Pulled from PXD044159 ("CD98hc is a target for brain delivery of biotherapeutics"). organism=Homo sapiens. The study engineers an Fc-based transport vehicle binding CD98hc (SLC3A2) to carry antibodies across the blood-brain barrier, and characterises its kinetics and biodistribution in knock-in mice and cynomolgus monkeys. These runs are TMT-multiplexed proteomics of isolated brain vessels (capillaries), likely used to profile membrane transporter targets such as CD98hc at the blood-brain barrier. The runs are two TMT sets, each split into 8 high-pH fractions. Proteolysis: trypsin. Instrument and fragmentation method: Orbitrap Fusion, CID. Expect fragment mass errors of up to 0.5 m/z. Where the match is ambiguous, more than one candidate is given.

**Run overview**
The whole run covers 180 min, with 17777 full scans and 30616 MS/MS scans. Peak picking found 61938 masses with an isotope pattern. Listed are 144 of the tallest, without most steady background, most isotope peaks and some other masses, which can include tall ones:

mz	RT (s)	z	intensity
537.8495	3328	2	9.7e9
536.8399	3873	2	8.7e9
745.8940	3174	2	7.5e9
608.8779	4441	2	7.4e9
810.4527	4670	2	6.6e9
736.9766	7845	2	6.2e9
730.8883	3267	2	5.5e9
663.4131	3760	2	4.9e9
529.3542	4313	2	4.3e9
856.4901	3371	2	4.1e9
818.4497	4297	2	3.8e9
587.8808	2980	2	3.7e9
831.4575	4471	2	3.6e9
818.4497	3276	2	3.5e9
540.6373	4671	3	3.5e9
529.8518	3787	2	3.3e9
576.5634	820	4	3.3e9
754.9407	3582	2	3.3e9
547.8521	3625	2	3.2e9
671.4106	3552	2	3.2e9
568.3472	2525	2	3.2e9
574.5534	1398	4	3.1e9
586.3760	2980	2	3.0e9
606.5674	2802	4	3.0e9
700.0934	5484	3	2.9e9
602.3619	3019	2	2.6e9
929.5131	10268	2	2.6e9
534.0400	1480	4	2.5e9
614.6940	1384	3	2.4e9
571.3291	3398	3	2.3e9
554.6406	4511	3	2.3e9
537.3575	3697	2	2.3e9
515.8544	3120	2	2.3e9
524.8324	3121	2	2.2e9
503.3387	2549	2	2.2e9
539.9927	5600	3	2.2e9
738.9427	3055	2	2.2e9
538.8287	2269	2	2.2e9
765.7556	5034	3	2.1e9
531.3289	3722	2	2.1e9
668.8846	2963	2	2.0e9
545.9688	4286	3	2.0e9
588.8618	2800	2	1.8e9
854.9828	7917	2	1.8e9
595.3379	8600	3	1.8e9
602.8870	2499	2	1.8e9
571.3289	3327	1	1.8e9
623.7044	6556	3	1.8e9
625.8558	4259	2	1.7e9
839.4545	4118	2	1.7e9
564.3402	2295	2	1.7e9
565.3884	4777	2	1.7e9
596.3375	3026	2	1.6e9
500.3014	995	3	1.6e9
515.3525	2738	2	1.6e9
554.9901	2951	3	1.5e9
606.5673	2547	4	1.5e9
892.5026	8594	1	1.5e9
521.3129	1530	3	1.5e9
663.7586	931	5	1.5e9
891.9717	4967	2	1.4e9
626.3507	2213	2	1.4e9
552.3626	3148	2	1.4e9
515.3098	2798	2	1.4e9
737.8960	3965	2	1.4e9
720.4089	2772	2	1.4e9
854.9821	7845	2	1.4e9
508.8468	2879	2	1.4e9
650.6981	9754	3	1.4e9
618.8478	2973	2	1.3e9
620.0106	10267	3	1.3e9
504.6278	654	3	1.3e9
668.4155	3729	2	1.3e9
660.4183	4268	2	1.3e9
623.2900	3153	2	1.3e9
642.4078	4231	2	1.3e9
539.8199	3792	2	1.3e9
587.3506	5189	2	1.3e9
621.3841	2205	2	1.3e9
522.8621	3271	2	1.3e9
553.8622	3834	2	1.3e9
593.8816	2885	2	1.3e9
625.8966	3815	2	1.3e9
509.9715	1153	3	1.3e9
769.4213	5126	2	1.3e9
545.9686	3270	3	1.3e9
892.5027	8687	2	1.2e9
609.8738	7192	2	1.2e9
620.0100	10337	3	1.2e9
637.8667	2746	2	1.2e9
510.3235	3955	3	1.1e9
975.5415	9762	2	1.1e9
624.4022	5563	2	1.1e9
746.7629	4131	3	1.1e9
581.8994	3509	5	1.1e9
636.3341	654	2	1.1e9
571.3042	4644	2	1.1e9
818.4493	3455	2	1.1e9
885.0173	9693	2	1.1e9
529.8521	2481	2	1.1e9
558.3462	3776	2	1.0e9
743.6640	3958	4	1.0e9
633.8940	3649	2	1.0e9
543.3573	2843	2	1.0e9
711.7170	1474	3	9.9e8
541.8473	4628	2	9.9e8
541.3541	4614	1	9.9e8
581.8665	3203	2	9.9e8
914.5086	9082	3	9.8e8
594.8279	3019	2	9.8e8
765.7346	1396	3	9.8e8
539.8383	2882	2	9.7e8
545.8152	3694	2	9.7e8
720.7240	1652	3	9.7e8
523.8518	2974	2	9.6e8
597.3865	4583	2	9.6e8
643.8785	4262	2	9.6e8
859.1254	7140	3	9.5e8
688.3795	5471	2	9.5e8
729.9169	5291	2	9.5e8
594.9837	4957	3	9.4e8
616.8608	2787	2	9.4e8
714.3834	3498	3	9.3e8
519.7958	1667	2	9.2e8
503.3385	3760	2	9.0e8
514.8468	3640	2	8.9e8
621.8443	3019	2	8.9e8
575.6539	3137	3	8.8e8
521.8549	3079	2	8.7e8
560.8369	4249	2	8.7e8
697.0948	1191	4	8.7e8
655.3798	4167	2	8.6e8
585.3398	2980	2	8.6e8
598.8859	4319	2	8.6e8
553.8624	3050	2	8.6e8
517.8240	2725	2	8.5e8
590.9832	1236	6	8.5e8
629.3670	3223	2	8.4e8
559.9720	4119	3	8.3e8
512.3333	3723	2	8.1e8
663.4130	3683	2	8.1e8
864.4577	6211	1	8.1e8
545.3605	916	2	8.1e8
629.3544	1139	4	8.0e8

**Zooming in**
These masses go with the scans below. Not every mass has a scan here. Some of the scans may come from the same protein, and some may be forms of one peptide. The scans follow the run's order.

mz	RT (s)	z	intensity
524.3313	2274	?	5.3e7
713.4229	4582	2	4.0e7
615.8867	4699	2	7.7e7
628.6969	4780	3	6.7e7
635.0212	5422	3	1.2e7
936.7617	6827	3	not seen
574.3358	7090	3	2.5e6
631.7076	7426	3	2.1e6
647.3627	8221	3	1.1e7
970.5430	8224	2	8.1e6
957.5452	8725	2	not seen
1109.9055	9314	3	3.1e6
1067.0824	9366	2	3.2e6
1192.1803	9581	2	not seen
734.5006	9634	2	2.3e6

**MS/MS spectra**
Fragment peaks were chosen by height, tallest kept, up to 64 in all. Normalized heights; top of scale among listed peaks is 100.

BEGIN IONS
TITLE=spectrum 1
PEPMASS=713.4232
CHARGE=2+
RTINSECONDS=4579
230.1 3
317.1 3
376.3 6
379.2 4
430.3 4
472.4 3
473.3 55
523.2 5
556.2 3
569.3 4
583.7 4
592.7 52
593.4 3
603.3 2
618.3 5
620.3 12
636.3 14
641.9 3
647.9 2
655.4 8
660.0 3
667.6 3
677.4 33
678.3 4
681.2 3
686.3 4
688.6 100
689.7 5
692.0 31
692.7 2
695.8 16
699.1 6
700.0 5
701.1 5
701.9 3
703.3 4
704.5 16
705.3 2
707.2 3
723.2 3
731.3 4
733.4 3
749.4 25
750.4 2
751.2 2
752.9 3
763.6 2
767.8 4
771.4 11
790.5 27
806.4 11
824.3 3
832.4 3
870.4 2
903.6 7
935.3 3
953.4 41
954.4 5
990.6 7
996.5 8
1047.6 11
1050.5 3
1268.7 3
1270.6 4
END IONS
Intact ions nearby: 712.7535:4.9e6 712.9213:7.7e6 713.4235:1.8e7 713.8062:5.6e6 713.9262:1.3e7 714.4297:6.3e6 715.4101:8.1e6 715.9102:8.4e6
Assignment: LQHGSILGFPK[TMT6plex]
How sure: very high, 99%
Ions assigned: 473.3 = y2+, 592.7 = y9++, 953.4 = b9+, 677.4 = y4+, 790.5 = y5+, 749.4 = b7+, 704.5 = precursor-H2O++, 636.3 = b6+, 620.3 = y3+, 1047.6 = y8+, 806.4 = b8+, 903.6 = y6+, 990.6 = y7+, 376.3 = y1+, 618.3 = b6-H2O+, 954.4 = b9+ 13C, 523.2 = b5+, 379.2 = b3+, 678.3 = y4+ 13C, 731.3 = b7-H2O+, 1050.5 = b10+, 750.4 = b7+ 13C, 603.3 = y3-NH3+

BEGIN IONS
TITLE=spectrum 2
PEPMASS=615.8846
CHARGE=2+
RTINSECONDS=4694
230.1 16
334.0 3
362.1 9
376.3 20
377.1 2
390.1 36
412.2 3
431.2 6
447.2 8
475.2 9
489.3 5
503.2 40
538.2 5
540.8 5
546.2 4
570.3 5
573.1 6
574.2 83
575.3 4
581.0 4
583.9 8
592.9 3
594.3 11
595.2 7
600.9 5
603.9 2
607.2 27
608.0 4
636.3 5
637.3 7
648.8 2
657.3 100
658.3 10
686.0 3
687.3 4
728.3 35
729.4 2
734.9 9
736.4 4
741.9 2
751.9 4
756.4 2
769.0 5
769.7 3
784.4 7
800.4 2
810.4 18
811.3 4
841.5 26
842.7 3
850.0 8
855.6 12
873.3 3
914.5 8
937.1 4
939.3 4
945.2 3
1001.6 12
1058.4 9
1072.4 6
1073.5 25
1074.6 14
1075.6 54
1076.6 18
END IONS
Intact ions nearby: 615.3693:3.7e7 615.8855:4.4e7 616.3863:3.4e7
Assignment: none found

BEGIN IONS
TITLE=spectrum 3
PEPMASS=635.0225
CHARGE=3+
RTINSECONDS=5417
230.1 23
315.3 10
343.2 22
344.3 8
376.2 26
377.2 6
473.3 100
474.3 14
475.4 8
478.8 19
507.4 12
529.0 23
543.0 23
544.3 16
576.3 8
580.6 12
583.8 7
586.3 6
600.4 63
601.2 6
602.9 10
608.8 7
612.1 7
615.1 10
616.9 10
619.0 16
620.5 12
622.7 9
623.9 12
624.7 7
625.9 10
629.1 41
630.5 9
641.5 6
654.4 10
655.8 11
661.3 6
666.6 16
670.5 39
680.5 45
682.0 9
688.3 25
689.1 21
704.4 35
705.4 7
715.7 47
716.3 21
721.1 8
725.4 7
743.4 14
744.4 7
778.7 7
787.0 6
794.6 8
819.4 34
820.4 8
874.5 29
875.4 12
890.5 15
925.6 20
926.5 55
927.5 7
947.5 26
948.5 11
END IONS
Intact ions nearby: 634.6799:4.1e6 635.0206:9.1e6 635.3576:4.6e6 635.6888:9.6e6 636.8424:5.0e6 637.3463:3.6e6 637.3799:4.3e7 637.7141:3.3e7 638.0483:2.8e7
Assignment: [TMT6plex]-TVVTIFGHDC[Carbamidomethyl]APK[TMT6plex]
How sure: very high, 99%
Ions assigned: 473.3 = y2+, 600.4 = b9++, 715.7 = b11++, 680.5 = b10++, 629.1 = precursor-H2O+++, 704.4 = y4+, 819.4 = y5+, 376.2 = y1+, 947.5 = b7+, 688.3 = y10++, 543.0 = b8++, 478.8 = y6++, 544.3 = y3+, 890.5 = b6+, 743.4 = b5+, 580.6 = y8++, 507.4 = y7++, 948.5 = b7+ 13C, 630.5 = b4+, 820.4 = y5+ 13C, 744.4 = b5+ 13C, 705.4 = y4+ 13C, 725.4 = b5-H2O+, 787.0 = y12++, 377.2 = y1+ 13C

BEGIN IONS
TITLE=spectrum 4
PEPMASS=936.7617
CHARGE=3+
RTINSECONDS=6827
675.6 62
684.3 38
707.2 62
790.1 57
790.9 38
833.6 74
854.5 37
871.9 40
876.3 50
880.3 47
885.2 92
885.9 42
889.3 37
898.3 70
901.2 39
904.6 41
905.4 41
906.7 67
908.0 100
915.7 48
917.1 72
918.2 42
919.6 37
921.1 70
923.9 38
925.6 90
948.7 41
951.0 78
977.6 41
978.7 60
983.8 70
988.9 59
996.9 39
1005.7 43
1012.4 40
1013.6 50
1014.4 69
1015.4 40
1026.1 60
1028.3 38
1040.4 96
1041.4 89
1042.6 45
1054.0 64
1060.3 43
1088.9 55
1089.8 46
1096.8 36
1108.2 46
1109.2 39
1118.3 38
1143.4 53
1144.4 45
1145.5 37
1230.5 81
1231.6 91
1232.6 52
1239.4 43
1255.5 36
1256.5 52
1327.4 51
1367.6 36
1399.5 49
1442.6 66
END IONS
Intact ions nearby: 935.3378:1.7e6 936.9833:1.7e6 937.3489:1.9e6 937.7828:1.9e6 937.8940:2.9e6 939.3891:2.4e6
Assignment: [TMT6plex]-FIC[Carbamidomethyl]FQDSQWHSEC[Carbamidomethyl]FNC[Carbamidomethyl]GK[TMT6plex]
How sure: very high, 99%
Ions assigned: 1040.4 = b6+, 1230.5 = y8+, 833.6 = b11++, 1014.4 = y6+, 707.2 = y4+, 790.1 = b10++, 1143.4 = y7+, 1144.4 = y7+ 13C, 1015.4 = y6+ 13C, 684.3 = y9++, 1255.5 = b8+, 1367.6 = y9+

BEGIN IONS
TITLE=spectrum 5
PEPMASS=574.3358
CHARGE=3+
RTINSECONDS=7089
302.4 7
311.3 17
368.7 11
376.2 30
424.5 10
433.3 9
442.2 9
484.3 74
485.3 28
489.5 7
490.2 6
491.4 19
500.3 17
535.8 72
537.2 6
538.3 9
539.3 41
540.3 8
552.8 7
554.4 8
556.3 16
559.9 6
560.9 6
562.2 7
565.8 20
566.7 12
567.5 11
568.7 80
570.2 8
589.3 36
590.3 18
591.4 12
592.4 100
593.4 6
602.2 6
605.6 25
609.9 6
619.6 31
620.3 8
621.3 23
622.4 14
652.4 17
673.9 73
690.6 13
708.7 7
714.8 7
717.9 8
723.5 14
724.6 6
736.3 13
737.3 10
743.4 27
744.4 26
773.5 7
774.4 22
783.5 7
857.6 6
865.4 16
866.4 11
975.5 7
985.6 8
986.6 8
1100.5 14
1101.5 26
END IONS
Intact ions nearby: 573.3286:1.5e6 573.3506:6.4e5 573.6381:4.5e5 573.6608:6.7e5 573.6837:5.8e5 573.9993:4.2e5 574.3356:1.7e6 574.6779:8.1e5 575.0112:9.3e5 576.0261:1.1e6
Assignment: [TMT6plex]-VLFPGIEDHPVLR
How sure: very high, 99%
Ions assigned: 484.3 = y4+, 589.3 = b3+, 619.6 = b9++, 485.3 = y4+ 13C, 743.4 = b5+, 621.3 = y5+, 774.4 = b12++, 590.3 = b3+ 13C, 311.3 = y5++, 865.4 = y7+, 1100.5 = b8+, 736.3 = y6+, 866.4 = y7+ 13C, 368.7 = y6++, 433.3 = y7++, 442.2 = b2+, 985.6 = b7+, 717.9 = b11++

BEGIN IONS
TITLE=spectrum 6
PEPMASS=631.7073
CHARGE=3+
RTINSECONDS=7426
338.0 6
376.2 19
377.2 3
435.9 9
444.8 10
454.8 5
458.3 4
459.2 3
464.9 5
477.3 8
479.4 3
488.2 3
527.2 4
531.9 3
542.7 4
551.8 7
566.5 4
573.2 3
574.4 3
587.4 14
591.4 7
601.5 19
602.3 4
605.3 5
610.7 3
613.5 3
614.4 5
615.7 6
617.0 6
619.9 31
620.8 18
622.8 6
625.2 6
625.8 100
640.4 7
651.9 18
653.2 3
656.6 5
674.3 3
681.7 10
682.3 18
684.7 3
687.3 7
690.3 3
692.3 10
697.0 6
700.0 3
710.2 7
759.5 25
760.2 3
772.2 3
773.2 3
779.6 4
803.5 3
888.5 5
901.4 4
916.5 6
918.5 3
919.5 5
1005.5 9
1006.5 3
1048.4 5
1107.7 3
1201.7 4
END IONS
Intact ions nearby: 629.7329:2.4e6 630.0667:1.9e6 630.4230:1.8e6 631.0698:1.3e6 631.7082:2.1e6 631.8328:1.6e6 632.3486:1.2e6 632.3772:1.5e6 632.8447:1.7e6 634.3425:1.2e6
Assignment: [TMT6plex]-IAIIYDSPVTNTK[TMT6plex]
How sure: very high, 99%
Ions assigned: 625.8 = precursor-H2O+++, 759.5 = b12++, 601.5 = b9++, 376.2 = y1+, 651.9 = b10++, 444.8 = y6++, 692.3 = y4+, 435.9 = y6-H2O++, 1005.5 = b7+, 477.3 = y2+, 551.8 = b8++, 640.4 = b4+, 591.4 = y3+, 888.5 = y6+, 1201.7 = b9+, 803.5 = b5+, 1006.5 = b7+ 13C, 377.2 = y1+ 13C, 488.2 = y7++, 918.5 = b6+, 674.3 = y4-H2O+

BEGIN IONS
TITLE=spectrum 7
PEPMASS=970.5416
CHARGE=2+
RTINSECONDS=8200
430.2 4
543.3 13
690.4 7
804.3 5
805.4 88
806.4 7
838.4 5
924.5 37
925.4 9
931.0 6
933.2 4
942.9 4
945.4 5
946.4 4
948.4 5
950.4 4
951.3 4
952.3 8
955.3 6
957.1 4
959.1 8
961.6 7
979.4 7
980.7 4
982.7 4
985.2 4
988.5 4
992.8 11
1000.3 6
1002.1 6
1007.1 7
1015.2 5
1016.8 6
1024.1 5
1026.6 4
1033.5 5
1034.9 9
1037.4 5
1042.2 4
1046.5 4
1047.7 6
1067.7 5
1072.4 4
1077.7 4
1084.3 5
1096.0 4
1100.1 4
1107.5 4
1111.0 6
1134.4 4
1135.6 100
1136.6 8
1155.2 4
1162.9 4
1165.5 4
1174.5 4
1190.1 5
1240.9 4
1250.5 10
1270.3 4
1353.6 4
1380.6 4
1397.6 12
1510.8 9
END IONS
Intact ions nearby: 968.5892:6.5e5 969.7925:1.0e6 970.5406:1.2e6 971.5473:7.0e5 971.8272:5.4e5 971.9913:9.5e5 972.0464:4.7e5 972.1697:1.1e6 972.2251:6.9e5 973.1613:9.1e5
Assignment: [TMT6plex]-SLLFDPLSSSSSNK[TMT6plex]
How sure: very high, 99%
Ions assigned: 1135.6 = y9+, 805.4 = b5+, 543.3 = b3+, 1397.6 = y11+, 1250.5 = y10+, 925.4 = y7+, 1510.8 = y12+, 1136.6 = y9+ 13C, 690.4 = b4+, 961.6 = precursor-H2O++, 806.4 = b5+ 13C, 838.4 = y6+, 430.2 = b2+, 1380.6 = y11-NH3+

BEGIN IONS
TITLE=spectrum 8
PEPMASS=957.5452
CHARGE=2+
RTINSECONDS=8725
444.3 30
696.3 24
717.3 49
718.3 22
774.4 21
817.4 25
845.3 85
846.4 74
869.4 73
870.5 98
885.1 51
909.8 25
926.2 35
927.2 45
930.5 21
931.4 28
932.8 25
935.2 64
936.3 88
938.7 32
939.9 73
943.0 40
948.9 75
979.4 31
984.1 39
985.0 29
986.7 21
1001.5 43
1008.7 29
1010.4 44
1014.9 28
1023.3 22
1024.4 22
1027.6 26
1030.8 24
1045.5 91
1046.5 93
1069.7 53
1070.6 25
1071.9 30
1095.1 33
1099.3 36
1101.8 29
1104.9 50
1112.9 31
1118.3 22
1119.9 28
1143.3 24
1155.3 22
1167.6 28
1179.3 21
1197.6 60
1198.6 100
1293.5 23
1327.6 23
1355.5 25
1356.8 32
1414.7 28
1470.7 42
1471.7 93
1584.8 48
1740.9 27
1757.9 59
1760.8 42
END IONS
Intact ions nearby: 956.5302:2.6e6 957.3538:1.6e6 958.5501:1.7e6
Assignment: [TMT6plex]-TLGSEGALSPGGVASLLR
How sure: moderate, 80%
Ions assigned: 1045.5 = b9+, 845.3 = b7+, 869.4 = y9+, 1197.6 = y13+, 1069.7 = y11+, 717.3 = b5+, 1470.7 = y16+, 444.3 = b2+, 1355.5 = b13+, 817.4 = a7+, 1070.6 = y11+ 13C, 1327.6 = a13+, 718.3 = b5+ 13C, 774.4 = b6+, 930.5 = a8+

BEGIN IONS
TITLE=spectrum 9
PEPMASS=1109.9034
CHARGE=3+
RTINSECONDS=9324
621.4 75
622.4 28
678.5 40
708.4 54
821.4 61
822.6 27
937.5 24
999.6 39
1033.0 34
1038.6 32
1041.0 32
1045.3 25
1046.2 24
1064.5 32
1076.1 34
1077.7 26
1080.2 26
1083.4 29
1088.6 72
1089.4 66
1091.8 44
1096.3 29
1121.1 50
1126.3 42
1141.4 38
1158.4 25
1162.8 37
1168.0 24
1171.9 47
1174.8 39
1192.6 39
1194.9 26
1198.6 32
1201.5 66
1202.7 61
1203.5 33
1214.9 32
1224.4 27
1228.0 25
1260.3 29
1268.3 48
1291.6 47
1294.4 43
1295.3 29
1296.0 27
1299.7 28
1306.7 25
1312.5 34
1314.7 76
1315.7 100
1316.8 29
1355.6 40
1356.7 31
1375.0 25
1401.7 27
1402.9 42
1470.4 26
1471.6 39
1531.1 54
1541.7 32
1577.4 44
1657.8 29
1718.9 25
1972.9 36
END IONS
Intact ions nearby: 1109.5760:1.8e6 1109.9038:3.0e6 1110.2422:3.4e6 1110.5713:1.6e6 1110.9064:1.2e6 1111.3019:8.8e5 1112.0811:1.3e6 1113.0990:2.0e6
Assignment: [TMT6plex]-LQETSNWLLSQQQADGSFQDLSPVIHR with an M+1 precursor
How sure: moderate, 75%
Ions assigned: 1314.7 = b9+, 621.4 = y5+, 1088.6 = b7+, 1201.5 = b8+, 1202.7 = b8+ 13C, 821.4 = y7+, 708.4 = y6+, 678.5 = y12++, 1355.6 = y12+, 1064.5 = y9+, 1541.7 = y14+, 1356.7 = y12+ 13C, 1657.8 = b12+, 622.4 = y5+ 13C, 822.6 = y7+ 13C, 1401.7 = b10+

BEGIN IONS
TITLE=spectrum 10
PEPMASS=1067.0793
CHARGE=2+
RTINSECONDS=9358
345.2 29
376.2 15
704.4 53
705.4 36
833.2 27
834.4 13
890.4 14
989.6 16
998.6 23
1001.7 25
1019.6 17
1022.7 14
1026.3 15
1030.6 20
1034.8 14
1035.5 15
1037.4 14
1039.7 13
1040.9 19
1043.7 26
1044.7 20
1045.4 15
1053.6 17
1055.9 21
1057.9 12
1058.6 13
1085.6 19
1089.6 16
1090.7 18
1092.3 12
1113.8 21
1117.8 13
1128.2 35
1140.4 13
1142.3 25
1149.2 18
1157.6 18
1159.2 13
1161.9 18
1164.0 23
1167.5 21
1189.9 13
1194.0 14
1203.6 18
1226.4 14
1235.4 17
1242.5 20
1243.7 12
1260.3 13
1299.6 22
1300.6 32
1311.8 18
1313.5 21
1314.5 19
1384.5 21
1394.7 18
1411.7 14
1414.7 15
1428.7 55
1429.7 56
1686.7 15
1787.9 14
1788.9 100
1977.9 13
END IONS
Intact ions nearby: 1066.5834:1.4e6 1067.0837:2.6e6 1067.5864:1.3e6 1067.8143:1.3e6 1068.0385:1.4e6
Assignment: [TMT6plex]-DFLLDEANGLLPDDK[TMT6plex]
How sure: low, 40%
Competing matches: [TMT6plex]-GAGTGGLGLTVEGPC[Carbamidomethyl]EAK[TMT6plex] with an M+1 precursor [very low, 5%]
Ions assigned (best match): 1788.9 = y14+, 1300.6 = y10+, 345.2 = b1+, 833.2 = b5+, 1299.6 = b10-H2O+, 376.2 = y1+, 834.4 = b5+ 13C, 1057.9 = precursor-H2O++

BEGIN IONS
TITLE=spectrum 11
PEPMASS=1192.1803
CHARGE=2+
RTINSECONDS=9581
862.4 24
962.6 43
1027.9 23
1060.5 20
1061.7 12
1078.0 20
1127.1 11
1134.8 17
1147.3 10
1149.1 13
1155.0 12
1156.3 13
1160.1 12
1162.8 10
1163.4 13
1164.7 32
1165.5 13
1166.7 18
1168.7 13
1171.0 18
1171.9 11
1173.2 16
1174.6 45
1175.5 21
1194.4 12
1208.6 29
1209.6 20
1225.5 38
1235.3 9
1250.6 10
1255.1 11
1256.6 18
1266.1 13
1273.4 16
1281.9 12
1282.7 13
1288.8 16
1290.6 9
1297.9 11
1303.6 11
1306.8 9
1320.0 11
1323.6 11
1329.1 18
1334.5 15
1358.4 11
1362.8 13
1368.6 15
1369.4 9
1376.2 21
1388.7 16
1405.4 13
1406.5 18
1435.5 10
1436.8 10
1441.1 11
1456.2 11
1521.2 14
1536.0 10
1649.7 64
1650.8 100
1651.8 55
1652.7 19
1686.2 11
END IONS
Assignment: [TMT6plex]-VPSPSALLVDNPTPFGNAK[TMT6plex] with an M+1 precursor
How sure: very low, 35%
Ions assigned: 1174.6 = y9+, 1208.6 = b10+, 862.4 = y6+, 1175.5 = y9+ 13C, 1060.5 = y8+, 1209.6 = b10+ 13C, 1388.7 = y11+

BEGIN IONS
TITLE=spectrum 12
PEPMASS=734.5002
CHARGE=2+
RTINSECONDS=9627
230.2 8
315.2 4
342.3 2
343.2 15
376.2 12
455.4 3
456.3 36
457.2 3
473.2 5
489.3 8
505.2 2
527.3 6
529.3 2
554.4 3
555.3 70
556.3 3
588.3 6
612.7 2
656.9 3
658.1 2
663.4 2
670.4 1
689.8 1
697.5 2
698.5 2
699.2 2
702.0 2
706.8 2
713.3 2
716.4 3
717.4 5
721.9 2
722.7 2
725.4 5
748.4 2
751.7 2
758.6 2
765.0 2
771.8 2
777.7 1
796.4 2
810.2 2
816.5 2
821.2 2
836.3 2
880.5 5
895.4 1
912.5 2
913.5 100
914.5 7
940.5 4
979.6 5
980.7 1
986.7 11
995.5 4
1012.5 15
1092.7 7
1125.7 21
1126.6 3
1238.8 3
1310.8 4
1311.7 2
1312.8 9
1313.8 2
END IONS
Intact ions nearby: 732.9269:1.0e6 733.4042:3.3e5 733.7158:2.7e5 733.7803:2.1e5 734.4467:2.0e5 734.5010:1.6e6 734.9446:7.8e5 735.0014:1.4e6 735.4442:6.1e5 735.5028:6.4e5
Assignment: [TMT6plex]-ILVPVEVIK[TMT6plex]
How sure: very high, 99%
Ions assigned: 913.5 = y6+, 555.3 = b3+, 456.3 = b2+, 1125.7 = y8+, 343.2 = b1+, 1012.5 = y7+, 376.2 = y1+, 489.3 = y2+, 914.5 = y6+ 13C, 1092.7 = b8+, 588.3 = y3+, 527.3 = a3+, 725.4 = precursor-H2O++, 979.6 = b7+, 880.5 = b6+, 717.4 = y4+, 315.2 = a1+, 995.5 = y7-NH3+, 554.4 = y8-H2O++, 556.3 = b3+ 13C, 1126.6 = y8+ 13C, 816.5 = y5+, 980.7 = b7+ 13C

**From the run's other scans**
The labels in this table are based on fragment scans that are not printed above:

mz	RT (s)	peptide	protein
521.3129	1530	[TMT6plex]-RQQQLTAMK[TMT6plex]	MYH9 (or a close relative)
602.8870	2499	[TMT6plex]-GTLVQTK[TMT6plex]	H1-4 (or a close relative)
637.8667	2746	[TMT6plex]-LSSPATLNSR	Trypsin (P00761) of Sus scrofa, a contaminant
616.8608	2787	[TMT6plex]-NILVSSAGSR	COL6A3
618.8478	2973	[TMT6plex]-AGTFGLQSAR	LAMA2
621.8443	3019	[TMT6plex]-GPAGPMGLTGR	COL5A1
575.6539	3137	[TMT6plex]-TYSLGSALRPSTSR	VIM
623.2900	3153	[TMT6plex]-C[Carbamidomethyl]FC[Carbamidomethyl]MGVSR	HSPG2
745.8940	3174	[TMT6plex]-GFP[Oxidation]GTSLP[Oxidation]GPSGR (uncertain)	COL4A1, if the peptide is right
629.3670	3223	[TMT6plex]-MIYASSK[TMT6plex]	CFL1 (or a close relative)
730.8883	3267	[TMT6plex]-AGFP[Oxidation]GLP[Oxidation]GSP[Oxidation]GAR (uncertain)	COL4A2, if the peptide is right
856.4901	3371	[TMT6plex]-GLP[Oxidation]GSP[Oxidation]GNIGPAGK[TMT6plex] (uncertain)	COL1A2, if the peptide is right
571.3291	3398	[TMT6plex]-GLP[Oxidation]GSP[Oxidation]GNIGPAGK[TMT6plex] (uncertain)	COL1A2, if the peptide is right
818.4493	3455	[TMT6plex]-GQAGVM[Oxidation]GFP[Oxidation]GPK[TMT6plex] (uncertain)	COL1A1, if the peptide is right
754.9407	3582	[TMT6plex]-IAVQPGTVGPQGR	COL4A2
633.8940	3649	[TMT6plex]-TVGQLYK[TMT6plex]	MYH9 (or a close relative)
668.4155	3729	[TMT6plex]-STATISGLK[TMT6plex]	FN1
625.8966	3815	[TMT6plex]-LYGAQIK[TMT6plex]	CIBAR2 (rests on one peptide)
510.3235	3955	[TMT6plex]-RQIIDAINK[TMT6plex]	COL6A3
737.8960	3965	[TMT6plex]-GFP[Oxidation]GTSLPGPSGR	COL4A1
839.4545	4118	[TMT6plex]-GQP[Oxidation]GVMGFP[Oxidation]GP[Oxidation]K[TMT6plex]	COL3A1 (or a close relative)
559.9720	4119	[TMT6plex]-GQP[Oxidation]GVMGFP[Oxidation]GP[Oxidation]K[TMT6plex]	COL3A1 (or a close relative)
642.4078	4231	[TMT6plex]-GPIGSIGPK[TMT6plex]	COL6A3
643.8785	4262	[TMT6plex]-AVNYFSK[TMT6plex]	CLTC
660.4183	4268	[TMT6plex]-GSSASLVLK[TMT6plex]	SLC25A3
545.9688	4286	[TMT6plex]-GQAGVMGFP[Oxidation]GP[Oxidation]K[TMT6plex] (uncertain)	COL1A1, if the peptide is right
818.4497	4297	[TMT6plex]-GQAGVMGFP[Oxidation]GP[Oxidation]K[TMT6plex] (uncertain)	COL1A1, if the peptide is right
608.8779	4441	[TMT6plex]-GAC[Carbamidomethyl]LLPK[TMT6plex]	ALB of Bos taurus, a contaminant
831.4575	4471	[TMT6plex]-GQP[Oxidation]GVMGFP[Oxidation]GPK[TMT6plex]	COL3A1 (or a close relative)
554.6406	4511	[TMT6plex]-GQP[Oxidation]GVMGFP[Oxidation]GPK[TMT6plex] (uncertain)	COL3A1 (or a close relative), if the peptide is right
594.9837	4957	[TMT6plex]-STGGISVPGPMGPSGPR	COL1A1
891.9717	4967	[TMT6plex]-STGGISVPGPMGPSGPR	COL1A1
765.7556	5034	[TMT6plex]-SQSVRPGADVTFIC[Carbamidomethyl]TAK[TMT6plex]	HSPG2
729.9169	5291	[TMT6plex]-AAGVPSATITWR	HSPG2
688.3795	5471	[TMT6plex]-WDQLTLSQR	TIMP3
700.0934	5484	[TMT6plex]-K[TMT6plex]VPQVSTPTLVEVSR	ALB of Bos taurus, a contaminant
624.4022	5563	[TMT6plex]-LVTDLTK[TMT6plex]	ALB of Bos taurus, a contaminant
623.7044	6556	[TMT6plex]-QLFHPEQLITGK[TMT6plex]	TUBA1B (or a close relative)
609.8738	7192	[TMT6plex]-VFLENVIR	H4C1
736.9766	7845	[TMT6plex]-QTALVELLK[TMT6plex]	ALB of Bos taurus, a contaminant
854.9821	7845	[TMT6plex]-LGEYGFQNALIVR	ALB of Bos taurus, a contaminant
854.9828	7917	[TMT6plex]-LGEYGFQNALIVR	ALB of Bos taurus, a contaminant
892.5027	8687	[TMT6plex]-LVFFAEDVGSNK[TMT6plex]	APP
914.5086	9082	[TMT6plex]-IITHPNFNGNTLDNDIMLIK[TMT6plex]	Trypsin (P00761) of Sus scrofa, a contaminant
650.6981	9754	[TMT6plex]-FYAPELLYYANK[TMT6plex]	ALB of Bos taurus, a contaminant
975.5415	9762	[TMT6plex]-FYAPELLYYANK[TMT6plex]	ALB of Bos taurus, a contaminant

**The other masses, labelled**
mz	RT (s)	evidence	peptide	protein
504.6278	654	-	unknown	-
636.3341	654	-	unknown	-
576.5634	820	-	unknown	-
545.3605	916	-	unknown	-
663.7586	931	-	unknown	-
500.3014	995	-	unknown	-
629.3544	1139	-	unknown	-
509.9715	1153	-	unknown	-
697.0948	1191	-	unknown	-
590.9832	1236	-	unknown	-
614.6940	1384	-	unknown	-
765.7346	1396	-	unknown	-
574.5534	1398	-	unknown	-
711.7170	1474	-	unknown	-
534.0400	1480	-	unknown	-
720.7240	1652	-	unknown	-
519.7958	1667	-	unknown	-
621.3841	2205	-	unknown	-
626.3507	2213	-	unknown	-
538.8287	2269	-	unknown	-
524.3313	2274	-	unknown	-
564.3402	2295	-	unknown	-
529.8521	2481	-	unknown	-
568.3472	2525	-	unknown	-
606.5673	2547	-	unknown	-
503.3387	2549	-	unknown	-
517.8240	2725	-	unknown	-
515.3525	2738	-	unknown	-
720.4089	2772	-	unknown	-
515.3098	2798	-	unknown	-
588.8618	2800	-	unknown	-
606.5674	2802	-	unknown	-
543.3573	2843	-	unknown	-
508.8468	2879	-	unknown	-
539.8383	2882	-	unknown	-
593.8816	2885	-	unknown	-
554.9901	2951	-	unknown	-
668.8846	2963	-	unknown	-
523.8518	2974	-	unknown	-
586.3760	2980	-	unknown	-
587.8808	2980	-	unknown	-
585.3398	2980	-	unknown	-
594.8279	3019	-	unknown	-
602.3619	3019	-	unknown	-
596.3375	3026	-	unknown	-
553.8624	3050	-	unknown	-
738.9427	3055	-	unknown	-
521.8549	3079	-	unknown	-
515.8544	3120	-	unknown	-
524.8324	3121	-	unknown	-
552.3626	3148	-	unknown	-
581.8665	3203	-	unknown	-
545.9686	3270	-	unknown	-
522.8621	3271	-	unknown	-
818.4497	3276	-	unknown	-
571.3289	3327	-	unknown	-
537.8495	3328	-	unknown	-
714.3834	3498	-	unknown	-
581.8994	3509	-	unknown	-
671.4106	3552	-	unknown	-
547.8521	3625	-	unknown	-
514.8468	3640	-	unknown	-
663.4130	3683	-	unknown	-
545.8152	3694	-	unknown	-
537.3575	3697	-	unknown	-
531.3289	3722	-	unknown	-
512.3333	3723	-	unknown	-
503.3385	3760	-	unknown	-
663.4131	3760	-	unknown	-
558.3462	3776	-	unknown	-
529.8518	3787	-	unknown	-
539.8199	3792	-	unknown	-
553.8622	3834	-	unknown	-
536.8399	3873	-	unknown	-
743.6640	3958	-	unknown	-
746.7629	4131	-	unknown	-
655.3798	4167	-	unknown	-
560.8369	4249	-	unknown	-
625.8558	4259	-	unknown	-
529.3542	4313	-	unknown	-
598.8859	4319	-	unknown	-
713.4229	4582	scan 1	LQHGSILGFPK[TMT6plex]	GLUD2 (or a close relative)
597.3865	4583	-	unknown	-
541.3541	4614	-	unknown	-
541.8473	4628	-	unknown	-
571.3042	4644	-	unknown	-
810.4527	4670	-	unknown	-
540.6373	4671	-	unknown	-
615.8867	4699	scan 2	unknown	-
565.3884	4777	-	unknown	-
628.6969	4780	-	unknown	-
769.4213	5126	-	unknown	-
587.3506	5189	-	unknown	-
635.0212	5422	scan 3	[TMT6plex]-TVVTIFGHDC[Carbamidomethyl]APK[TMT6plex]	SH3BP4
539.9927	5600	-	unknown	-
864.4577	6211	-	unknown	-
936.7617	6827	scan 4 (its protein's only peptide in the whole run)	[TMT6plex]-FIC[Carbamidomethyl]FQDSQWHSEC[Carbamidomethyl]FNC[Carbamidomethyl]GK[TMT6plex]	FHL5 (rests on one peptide)
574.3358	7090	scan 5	[TMT6plex]-VLFPGIEDHPVLR	PLXNA4 (or a close relative)
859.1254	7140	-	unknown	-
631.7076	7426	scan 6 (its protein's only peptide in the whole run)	[TMT6plex]-IAIIYDSPVTNTK[TMT6plex]	ACSS3 (rests on one peptide)
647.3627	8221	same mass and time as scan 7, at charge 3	[TMT6plex]-SLLFDPLSSSSSNK[TMT6plex]	ANPEP
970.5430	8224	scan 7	[TMT6plex]-SLLFDPLSSSSSNK[TMT6plex]	ANPEP
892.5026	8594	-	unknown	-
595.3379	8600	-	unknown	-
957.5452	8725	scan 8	[TMT6plex]-TLGSEGALSPGGVASLLR (uncertain)	C4B (or a close relative), if the peptide is right
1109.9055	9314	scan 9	[TMT6plex]-LQETSNWLLSQQQADGSFQDLSPVIHR with an M+1 precursor (uncertain)	C4B, if the peptide is right
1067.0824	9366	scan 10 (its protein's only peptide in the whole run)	[TMT6plex]-DFLLDEANGLLPDDK[TMT6plex] (only a guess)	SPOPL (or a close relative), if the peptide is right (rests on one peptide)
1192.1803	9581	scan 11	[TMT6plex]-VPSPSALLVDNPTPFGNAK[TMT6plex] with an M+1 precursor (only a guess)	SH3BP4, if the peptide is right
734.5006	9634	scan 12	[TMT6plex]-ILVPVEVIK[TMT6plex]	PLXNA4
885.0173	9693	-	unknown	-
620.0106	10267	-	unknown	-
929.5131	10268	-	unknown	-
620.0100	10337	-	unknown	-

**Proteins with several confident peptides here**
- Scans 5 and 12: 2 peptides of Plexin-A4 (PLXNA4, Q9HCM2). These scans cover residues 710-718 and 1324-1336 of its 1894 residues. 1 of the peptides could also come from a close relative.